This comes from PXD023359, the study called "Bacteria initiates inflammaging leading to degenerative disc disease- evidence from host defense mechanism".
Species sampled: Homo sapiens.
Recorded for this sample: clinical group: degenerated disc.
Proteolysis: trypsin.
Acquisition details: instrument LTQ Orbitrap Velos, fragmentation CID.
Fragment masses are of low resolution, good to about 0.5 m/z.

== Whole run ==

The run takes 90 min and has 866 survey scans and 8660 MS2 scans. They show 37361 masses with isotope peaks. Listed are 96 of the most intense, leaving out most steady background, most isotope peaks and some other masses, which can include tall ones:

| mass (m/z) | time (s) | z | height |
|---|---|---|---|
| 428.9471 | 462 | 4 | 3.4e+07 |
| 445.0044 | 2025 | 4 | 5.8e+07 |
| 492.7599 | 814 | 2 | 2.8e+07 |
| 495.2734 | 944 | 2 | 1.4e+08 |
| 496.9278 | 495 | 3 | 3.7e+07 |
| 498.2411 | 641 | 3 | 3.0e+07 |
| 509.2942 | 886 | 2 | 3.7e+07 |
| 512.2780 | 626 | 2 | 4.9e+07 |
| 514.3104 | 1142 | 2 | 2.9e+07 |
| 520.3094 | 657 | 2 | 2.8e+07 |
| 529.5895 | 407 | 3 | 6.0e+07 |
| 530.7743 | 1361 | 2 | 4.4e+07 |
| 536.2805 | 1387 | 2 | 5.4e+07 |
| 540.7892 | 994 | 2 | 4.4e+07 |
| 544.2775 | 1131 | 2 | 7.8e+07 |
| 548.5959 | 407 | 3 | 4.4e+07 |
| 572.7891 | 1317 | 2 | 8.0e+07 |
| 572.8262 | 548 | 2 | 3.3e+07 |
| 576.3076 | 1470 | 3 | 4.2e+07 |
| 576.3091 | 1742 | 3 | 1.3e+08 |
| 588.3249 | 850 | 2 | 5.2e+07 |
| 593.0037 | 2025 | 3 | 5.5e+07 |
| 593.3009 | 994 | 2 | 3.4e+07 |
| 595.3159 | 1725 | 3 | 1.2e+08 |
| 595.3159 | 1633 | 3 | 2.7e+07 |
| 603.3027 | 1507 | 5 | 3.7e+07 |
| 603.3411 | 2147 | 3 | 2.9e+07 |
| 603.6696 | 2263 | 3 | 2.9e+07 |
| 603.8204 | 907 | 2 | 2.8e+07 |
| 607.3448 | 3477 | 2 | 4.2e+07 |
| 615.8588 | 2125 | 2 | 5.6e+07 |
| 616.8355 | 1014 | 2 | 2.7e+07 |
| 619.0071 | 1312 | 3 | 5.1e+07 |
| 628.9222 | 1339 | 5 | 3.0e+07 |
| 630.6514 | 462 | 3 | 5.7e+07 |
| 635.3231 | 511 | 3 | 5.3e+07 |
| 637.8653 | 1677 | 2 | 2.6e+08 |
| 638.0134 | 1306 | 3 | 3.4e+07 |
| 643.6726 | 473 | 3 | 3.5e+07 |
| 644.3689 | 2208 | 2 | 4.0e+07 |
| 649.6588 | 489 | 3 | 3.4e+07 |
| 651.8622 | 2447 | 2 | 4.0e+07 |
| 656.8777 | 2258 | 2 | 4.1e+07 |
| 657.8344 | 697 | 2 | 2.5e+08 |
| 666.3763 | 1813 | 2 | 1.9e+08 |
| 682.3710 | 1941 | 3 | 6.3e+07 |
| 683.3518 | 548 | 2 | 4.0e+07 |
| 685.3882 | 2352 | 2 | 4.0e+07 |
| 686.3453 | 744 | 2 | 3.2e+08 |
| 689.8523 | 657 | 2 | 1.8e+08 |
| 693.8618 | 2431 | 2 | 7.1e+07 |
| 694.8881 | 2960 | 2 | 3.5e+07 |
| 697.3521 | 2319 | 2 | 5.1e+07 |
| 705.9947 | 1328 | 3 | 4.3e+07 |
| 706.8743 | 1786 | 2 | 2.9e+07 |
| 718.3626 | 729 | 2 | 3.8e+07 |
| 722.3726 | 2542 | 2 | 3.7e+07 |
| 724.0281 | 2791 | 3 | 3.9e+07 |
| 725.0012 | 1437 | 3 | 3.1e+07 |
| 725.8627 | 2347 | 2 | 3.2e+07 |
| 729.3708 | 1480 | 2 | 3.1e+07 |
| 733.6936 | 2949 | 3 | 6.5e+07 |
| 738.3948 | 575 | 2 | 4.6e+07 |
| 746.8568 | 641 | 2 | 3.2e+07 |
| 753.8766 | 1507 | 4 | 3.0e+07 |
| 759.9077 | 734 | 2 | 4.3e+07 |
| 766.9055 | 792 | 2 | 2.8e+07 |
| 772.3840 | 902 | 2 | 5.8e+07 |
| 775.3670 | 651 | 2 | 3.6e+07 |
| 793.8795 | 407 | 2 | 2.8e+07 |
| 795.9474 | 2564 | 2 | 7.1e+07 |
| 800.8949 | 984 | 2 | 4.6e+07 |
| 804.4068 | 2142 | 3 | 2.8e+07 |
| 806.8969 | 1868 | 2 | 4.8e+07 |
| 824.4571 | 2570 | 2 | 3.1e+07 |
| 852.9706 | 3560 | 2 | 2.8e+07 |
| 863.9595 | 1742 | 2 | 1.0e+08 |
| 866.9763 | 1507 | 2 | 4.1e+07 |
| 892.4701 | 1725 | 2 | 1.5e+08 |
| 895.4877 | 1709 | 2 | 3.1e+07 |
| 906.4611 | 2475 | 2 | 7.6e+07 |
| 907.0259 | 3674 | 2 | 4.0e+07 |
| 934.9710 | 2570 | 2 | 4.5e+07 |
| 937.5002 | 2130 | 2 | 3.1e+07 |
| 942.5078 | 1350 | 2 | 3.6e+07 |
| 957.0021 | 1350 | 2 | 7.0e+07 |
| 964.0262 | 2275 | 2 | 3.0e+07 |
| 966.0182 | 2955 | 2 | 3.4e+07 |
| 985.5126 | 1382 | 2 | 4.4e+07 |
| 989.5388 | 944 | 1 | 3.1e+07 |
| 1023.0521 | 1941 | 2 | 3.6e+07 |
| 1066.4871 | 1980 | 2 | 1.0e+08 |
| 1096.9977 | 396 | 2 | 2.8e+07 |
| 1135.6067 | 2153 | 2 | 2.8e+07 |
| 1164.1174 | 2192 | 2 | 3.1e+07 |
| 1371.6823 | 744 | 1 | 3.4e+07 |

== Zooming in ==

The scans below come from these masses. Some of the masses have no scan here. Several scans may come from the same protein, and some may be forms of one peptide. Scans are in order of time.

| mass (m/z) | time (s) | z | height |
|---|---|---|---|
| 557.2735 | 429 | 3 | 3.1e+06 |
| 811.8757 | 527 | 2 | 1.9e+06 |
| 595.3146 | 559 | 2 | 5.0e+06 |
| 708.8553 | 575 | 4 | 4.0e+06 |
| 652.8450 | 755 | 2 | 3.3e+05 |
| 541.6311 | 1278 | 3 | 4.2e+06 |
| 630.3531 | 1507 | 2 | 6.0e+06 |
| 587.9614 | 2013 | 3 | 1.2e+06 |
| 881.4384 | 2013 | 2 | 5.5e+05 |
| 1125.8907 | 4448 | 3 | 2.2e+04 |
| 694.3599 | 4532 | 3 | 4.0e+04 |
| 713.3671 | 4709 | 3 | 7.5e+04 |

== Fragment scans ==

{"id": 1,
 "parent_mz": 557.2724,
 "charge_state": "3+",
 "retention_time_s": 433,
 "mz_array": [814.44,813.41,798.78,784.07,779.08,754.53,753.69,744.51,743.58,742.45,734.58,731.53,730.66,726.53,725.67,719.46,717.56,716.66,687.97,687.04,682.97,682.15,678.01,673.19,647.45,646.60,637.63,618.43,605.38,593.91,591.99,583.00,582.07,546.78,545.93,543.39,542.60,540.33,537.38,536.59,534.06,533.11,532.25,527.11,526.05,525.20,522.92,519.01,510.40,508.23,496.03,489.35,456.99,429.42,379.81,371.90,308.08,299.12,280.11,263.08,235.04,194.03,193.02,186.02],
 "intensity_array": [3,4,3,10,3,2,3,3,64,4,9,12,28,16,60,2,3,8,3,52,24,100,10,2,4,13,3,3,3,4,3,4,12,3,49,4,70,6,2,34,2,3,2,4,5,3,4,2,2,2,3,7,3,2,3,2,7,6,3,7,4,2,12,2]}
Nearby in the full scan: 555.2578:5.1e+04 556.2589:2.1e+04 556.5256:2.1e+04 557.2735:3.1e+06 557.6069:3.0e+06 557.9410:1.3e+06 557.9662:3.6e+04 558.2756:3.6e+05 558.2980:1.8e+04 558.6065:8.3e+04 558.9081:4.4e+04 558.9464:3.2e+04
Best candidate: [Carbamidomethyl]-YSAELHVAHWNSAK (favoured, 70%) or anything else (outside chance, 30%)
Fragment annotation: 193.02: a1, 280.11: a2, 308.08: b2, 508.23: b4, 582.07: y10++, 605.38: y5, 646.60: y11++, 682.15: y12++, 725.67: y13++, 742.45: y6, 813.41: y7, 814.44: y7 M+1

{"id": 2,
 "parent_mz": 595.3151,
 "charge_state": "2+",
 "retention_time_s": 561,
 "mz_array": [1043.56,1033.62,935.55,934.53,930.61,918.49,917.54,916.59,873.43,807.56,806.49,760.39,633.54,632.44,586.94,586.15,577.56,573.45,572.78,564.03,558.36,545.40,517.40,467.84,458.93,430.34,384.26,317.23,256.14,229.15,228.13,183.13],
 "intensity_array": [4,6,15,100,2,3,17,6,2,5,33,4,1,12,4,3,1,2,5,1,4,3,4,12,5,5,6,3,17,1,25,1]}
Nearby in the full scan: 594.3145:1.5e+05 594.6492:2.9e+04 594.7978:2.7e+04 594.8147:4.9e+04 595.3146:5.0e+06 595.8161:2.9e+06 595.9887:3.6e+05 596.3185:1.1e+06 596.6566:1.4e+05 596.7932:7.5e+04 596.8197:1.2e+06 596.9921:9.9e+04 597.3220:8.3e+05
Best candidate: [Carbamidomethyl]-VVQC[Propionamide]SDLGLK (favoured, 75%) or anything else (outside chance, 25%)
Fragment annotation: 228.13: a2, 256.14: b2, 317.23: y3, 384.26: b3, 430.34: y4, 458.93: y8-H2O++, 467.84: y8++, 517.40: y9++, 545.40: y5, 558.36: b4, 632.44: y6, 633.54: y6 M+1, 760.39: b6, 806.49: y7, 807.56: y7 M+1, 873.43: b7, 916.59: y8-H2O, 917.54: y8-NH3, 918.49: y8-NH3 M+1, 930.61: b8, 934.53: y8, 935.55: y8 M+1, 1033.62: y9, 1043.56: b9

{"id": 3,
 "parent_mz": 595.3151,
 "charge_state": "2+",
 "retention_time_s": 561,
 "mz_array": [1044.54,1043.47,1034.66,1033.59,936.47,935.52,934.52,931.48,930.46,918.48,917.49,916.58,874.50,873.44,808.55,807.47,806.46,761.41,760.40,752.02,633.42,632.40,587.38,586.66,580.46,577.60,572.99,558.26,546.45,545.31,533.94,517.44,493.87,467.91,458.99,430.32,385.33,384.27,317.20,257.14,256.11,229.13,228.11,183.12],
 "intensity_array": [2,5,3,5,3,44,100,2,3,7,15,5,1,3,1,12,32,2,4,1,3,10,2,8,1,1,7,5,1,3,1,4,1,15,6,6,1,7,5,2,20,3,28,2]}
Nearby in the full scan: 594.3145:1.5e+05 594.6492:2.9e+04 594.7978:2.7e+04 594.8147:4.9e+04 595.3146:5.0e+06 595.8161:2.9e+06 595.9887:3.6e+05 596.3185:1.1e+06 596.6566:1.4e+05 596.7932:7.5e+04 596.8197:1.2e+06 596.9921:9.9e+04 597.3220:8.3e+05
Best candidate: [Carbamidomethyl]-VVQC[Propionamide]SDLGLK (favoured, 80%) or anything else (outside chance, 20%)
Fragment annotation: 228.11: a2, 256.11: b2, 317.20: y3, 384.27: b3, 385.33: b3 M+1, 430.32: y4, 467.91: y8++, 517.44: y9++, 545.31: y5, 546.45: y5 M+1, 558.26: b4, 632.40: y6, 633.42: y6 M+1, 760.40: b6, 761.41: b6 M+1, 806.46: y7, 807.47: y7 M+1, 873.44: b7, 874.50: b7 M+1, 916.58: y8-H2O, 917.49: y8-NH3, 918.48: y8-NH3 M+1, 930.46: b8, 931.48: b8 M+1, 934.52: y8, 935.52: y8 M+1, 1033.59: y9, 1034.66: y9 M+1, 1043.47: b9, 1044.54: b9 M+1

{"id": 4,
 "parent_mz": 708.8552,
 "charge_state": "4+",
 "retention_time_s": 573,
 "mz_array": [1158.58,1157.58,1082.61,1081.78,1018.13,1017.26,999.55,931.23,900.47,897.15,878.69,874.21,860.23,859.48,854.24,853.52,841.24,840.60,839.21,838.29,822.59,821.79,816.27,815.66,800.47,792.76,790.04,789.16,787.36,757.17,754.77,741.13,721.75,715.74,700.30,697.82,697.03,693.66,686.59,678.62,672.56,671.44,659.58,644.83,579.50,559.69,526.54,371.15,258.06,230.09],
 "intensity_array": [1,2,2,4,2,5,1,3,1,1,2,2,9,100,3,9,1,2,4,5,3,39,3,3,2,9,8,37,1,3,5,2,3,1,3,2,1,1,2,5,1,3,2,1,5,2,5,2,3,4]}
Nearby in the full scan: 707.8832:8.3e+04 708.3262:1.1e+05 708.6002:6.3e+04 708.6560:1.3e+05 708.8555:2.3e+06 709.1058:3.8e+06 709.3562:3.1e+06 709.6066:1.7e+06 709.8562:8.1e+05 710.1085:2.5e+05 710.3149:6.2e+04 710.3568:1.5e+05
Best candidate: [Carbamidomethyl]-SLLSNVEGDNAVPM[Oxidation]QHNNRPTQPLK (favoured, 65%) or [Carbamidomethyl]-SLLSNVEGDNAVP[Oxidation]MQHNNRPTQPLK (outside chance, 5%) or [Carbamidomethyl]-SLLSNVEGDNAVPMQHNNRP[Oxidation]TQPLK (outside chance, 5%) or [Carbamidomethyl]-SLLSNVEGDNAVPMQHNNRPTQP[Oxidation]LK (outside chance, 5%) or anything else (outside chance, 20%)
Same sequence; the site is what is uncertain.
Fragment annotation (top candidate): 230.09: a2, 258.06: b2, 526.54: y13+++, 671.44: b6, 672.56: b6 M+1, 678.62: y18+++, 789.16: y13++, 792.76: y21+++, 821.79: y22+++, 838.29: y14++, 853.52: y23-NH3+++ or y23-H2O+++, 859.48: y23+++, 1017.26: y18++, 1081.78: y19++, 1157.58: b11, 1158.58: b11 M+1

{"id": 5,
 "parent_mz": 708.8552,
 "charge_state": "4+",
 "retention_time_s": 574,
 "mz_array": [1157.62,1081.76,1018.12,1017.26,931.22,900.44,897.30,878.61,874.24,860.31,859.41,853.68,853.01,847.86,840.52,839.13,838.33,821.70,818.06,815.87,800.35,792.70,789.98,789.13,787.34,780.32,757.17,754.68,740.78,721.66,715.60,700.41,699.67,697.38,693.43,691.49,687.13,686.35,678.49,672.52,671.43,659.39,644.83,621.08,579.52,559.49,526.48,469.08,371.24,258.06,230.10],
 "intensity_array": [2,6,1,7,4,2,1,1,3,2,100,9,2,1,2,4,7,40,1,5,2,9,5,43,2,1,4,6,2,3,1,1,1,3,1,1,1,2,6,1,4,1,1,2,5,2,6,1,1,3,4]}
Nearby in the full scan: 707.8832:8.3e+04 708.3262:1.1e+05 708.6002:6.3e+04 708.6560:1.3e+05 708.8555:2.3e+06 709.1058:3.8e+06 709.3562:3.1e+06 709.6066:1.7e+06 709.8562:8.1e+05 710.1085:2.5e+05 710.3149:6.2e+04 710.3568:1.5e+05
Best candidate: [Carbamidomethyl]-SLLSNVEGDNAVPM[Oxidation]QHNNRPTQPLK (uncertain, 45%) or [Carbamidomethyl]-SLLSNVEGDNAVPMQHNNRP[Oxidation]TQPLK (outside chance, 10%) or [Carbamidomethyl]-SLLSNVEGDNAVPMQHNNRPTQP[Oxidation]LK (outside chance, 10%) or anything else (outside chance, 35%)
Same sequence; the site is what is uncertain.
Fragment annotation (top candidate): 230.10: a2, 258.06: b2, 526.48: y13+++, 559.49: y14+++, 671.43: b6, 672.52: b6 M+1, 678.49: y18+++, 721.66: y19+++, 754.68: y20+++, 789.13: y13++, 792.70: y21+++, 821.70: y22+++, 838.33: y14++, 859.41: y23+++, 1017.26: y18++, 1081.76: y19++, 1157.62: b11

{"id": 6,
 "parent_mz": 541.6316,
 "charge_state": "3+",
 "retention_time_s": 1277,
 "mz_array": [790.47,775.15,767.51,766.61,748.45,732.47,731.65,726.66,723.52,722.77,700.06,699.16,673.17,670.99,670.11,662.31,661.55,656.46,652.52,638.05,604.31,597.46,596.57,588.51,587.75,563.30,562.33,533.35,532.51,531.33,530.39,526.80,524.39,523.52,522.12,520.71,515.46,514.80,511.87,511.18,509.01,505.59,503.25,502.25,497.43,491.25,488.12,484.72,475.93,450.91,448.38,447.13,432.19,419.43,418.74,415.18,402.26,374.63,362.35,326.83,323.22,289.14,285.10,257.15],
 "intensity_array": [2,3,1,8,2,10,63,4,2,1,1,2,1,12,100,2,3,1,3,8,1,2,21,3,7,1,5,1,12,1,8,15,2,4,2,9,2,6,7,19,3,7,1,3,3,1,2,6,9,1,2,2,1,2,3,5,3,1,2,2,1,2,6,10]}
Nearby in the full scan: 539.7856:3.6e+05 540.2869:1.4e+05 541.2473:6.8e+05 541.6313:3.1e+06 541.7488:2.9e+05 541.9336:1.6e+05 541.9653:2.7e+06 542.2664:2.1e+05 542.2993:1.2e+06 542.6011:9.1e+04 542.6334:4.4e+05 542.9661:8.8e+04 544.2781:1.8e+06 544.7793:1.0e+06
Best candidate: [Carbamidomethyl]-NLM[Oxidation]QLNLAHNILR (favoured, 80%) or anything else (outside chance, 20%)
Fragment annotation: 257.15: a2, 285.10: b2, 415.18: b3-NH3, 418.74: y7++, 475.93: y8++, 515.46: y4, 532.51: y9++, 596.57: y10++, 652.52: y5, 670.11: y11++, 726.66: y12++

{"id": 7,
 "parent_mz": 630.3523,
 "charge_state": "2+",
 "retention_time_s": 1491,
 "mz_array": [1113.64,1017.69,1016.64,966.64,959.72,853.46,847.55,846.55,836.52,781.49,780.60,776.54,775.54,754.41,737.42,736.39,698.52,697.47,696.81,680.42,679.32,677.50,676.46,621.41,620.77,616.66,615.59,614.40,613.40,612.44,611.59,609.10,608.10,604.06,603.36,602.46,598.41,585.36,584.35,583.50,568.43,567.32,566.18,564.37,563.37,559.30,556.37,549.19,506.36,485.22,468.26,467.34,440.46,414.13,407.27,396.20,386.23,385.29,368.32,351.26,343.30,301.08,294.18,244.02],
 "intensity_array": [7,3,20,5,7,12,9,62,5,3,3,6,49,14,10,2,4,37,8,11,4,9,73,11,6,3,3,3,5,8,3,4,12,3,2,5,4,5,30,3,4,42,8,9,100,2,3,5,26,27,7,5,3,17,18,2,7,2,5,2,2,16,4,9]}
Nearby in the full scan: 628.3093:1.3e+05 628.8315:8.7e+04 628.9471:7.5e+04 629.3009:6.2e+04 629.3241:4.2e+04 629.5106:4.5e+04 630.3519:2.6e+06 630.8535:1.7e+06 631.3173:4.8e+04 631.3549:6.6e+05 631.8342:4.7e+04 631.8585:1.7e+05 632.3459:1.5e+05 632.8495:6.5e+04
Best candidate: [Carbamidomethyl]-ADGLAVIGVLM[Oxidation]K (uncertain, 40%) or AD[Carbamidomethyl]GLAVIGVLM[Oxidation]K (outside chance, 25%) or anything else (outside chance, 35%)
Same sequence; the site is what is uncertain.
Fragment annotation (top candidate): 244.02: b2, 294.18: y2, 301.08: b3, 386.23: a4, 396.20: b4-H2O, 407.27: y3, 414.13: b4, 467.34: b5-H2O, 485.22: b5, 506.36: y4, 556.37: a6, 563.37: y5, 564.37: y5 M+1, 584.35: b6, 585.36: b6 M+1, 621.41: precursor-H2O++, 676.46: y6, 677.50: y6 M+1, 679.32: b7-H2O, 680.42: b7-NH3, 697.47: b7, 698.52: b7 M+1, 736.39: b8-H2O, 737.42: b8-NH3, 754.41: b8, 775.54: y7, 776.54: y7 M+1, 846.55: y8, 847.55: y8 M+1, 853.46: b9, 959.72: y9, 966.64: b10, 1016.64: y10, 1017.69: y10 M+1

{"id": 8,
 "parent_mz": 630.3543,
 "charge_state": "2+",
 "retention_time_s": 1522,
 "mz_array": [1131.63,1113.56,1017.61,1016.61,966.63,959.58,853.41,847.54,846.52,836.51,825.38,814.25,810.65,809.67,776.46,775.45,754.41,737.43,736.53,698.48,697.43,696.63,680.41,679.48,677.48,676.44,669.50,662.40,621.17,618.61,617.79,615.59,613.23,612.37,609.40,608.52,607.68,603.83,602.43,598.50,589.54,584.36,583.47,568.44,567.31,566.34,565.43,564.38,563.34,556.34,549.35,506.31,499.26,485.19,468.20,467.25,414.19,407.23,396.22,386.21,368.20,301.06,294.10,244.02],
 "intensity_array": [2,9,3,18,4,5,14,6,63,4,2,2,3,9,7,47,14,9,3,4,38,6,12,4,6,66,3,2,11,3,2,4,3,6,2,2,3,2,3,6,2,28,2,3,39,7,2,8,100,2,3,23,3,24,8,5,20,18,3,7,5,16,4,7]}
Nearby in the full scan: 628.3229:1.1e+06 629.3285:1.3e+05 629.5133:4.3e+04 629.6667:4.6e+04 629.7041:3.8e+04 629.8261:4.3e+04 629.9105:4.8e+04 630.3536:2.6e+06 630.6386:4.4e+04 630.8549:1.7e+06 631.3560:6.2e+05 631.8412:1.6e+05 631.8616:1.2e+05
Best candidate: [Carbamidomethyl]-ADGLAVIGVLM[Oxidation]K (favoured, 70%) or AD[Carbamidomethyl]GLAVIGVLM[Oxidation]K (outside chance, 10%) or anything else (outside chance, 20%)
Same sequence; the site is what is uncertain.
Fragment annotation (top candidate): 244.02: b2, 294.10: y2, 301.06: b3, 386.21: a4, 396.22: b4-H2O, 407.23: y3, 414.19: b4, 467.25: b5-H2O, 468.20: b5-NH3, 485.19: b5, 506.31: y4, 556.34: a6, 563.34: y5, 564.38: y5 M+1, 584.36: b6, 621.17: precursor-H2O++, 676.44: y6, 677.48: y6 M+1, 679.48: b7-H2O, 680.41: b7-NH3, 697.43: b7, 698.48: b7 M+1, 736.53: b8-H2O, 737.43: b8-NH3, 754.41: b8, 775.45: y7, 776.46: y7 M+1, 846.52: y8, 847.54: y8 M+1, 853.41: b9, 959.58: y9, 966.63: b10, 1016.61: y10, 1017.61: y10 M+1, 1113.56: b11, 1131.63: y11

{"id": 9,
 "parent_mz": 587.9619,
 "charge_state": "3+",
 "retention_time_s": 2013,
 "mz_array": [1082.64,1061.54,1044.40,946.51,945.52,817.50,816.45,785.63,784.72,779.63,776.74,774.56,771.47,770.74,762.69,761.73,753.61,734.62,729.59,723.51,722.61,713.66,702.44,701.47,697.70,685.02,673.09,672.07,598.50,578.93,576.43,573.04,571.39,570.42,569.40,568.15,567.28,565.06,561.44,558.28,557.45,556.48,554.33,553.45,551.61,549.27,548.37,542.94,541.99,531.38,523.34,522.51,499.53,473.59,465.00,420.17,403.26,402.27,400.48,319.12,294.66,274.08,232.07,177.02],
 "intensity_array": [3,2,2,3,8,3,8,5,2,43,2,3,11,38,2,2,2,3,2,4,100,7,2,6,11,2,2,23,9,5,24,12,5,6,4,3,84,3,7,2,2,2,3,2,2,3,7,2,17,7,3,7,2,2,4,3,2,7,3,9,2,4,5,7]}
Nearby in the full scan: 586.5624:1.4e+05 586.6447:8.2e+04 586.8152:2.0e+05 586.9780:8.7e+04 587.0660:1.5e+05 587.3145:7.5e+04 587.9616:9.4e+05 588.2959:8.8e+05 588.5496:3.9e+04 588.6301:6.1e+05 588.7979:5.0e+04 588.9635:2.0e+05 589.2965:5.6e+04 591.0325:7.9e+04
Best candidate: [Carbamidomethyl]-FNTFIHEDIWNIR (probable, 90%)
Fragment annotation: 177.02: a1, 294.66: y4++, 319.12: b2, 402.27: y3, 403.26: y3 M+1, 420.17: b3, 531.38: b8++, 541.99: y8++, 567.28: b4, 568.15: b4 M+1, 570.42: y4-H2O, 598.50: y9++, 672.07: y10++ or b10-H2O++, 701.47: y5, 702.44: y5 M+1, 722.61: y11++, 779.63: y12++, 816.45: y6, 945.52: y7, 1061.54: b8, 1082.64: y8

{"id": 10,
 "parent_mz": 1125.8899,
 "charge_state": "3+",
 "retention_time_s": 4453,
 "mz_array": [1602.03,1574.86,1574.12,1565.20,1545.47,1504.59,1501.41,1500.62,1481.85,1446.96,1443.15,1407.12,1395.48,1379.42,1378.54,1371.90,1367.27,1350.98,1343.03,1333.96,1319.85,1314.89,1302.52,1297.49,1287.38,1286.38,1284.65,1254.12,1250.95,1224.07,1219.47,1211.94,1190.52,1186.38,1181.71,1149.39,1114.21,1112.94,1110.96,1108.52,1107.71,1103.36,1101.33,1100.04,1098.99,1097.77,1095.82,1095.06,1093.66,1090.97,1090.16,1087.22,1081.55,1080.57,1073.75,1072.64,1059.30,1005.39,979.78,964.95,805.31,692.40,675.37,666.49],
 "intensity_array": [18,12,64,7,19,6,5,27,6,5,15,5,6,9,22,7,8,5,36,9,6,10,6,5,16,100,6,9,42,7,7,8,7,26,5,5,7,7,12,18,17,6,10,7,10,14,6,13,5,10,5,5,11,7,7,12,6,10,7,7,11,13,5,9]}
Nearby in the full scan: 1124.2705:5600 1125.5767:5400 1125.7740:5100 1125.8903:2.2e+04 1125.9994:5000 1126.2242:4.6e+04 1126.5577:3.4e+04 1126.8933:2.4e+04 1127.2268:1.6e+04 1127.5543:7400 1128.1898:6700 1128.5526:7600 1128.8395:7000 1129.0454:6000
Best candidate: [Carbamidomethyl]-TAFDEAIAELDTLSEESYKDSTLIM[Oxidation]QLLR (outside chance, 25%) or anything else (favoured, 75%)
Fragment annotation: 692.40: b6, 805.31: b7, 964.95: y16++, 1005.39: b9, 1186.38: y20++, 1250.95: y21++, 1286.38: y22++, 1333.96: y11 or y23-H2O++, 1343.03: y23++, 1378.54: y24++, 1443.15: y25++, 1500.62: y26++, 1574.12: y27++

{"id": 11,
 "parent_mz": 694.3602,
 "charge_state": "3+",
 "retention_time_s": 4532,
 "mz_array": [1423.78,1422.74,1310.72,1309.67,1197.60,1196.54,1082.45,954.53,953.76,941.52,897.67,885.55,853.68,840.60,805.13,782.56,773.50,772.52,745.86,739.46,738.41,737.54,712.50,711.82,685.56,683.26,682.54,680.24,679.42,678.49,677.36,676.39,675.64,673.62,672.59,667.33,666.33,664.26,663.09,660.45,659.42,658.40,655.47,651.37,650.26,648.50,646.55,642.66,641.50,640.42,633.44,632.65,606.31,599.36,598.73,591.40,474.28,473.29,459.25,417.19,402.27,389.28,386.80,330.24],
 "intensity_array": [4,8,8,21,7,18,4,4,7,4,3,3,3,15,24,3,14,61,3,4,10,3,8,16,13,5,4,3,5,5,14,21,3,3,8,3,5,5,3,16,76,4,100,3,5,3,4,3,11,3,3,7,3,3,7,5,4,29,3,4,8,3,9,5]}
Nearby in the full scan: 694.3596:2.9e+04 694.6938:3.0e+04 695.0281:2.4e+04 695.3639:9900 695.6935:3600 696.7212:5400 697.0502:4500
Best candidate: LGVFC[Propionamide]FSQENIIWANLR (secure, 99%)
Fragment annotation: 330.24: y5++, 386.80: y6++, 389.28: a4, 402.27: y3, 417.19: b4, 473.29: y4, 474.28: y4 M+1, 591.40: b5, 655.47: b11++, 659.42: y5, 660.45: y5 M+1, 672.59: y11++, 711.82: b12++, 738.41: b6, 739.46: b6 M+1, 745.86: y12++, 772.52: y6, 773.50: y6 M+1, 805.13: b13++, 840.60: b14++, 885.55: y7, 1082.45: b9, 1196.54: b10, 1197.60: b10 M+1, 1309.67: b11, 1310.72: b11 M+1, 1422.74: b12, 1423.78: b12 M+1

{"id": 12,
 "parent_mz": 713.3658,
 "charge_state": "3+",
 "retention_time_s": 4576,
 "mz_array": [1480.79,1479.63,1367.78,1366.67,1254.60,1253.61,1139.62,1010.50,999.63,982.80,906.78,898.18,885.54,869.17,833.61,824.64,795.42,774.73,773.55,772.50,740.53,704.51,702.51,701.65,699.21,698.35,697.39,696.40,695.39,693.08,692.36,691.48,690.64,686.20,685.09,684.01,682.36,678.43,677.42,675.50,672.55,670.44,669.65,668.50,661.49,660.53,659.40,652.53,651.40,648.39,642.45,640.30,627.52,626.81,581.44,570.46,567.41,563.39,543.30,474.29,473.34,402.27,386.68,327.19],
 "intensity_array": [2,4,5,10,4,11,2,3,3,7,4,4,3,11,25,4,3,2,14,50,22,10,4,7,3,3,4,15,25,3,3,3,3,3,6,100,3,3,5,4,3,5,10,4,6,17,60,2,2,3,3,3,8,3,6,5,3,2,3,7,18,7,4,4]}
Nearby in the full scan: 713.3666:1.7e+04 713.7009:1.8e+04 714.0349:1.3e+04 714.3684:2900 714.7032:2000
Compared with scan 11, the neutral mass is about 57.02 Da heavier. Recurring here: scan 11's y3, y4, y5, y6, y7 and y11++. Moved by the same mass: that scan's b5 to 648.39, b6 to 795.42, b9 to 1139.62, b10 to 1253.61, b11 to 1366.67.
Best candidate: [Carbamidomethyl]-LGVFC[Propionamide]FSQENIIWANLR (favoured, 65%) or anything else (outside chance, 35%)
Fragment annotation: 327.19: b3, 402.27: y3, 473.34: y4, 570.46: b9++, 627.52: b10++, 642.45: y5-NH3, 648.39: b5, 659.40: y5, 660.53: y5 M+1, 672.55: y11++, 684.01: b11++, 740.53: b12++, 772.50: y6, 773.55: y6 M+1, 795.42: b6, 833.61: b13++, 869.17: b14++, 885.54: y7, 999.63: y8, 1010.50: b8, 1139.62: b9, 1253.61: b10, 1254.60: b10 M+1, 1366.67: b11, 1367.78: b11 M+1

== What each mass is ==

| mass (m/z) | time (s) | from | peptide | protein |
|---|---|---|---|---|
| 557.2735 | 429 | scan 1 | [Carbamidomethyl]-YSAELHVAHWNSAK (uncertain) | CA1, if the peptide is right |
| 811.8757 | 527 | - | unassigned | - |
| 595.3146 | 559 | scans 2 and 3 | [Carbamidomethyl]-VVQC[Propionamide]SDLGLK (uncertain) | BGN, if the peptide is right |
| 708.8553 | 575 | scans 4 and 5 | [Carbamidomethyl]-SLLSNVEGDNAVPM[Oxidation]QHNNRPTQPLK (site uncertain) | CA1 |
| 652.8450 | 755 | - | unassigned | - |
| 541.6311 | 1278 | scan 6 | [Carbamidomethyl]-NLM[Oxidation]QLNLAHNILR (uncertain) | PRELP, if the peptide is right |
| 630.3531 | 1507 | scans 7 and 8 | [Carbamidomethyl]-ADGLAVIGVLM[Oxidation]K (uncertain) | CA1, if the peptide is right |
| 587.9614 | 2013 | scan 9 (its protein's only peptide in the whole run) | [Carbamidomethyl]-FNTFIHEDIWNIR | RNASE4 (rests on one peptide) |
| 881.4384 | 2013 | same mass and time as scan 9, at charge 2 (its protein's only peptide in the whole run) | [Carbamidomethyl]-FNTFIHEDIWNIR | RNASE4 (rests on one peptide) |
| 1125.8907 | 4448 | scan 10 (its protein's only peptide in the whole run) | [Carbamidomethyl]-TAFDEAIAELDTLSEESYKDSTLIM[Oxidation]QLLR (only a guess) | YWHAZ, if the peptide is right (rests on one peptide) |
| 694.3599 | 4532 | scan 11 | LGVFC[Propionamide]FSQENIIWANLR | COMP |
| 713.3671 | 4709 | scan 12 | [Carbamidomethyl]-LGVFC[Propionamide]FSQENIIWANLR (uncertain) | COMP, if the peptide is right |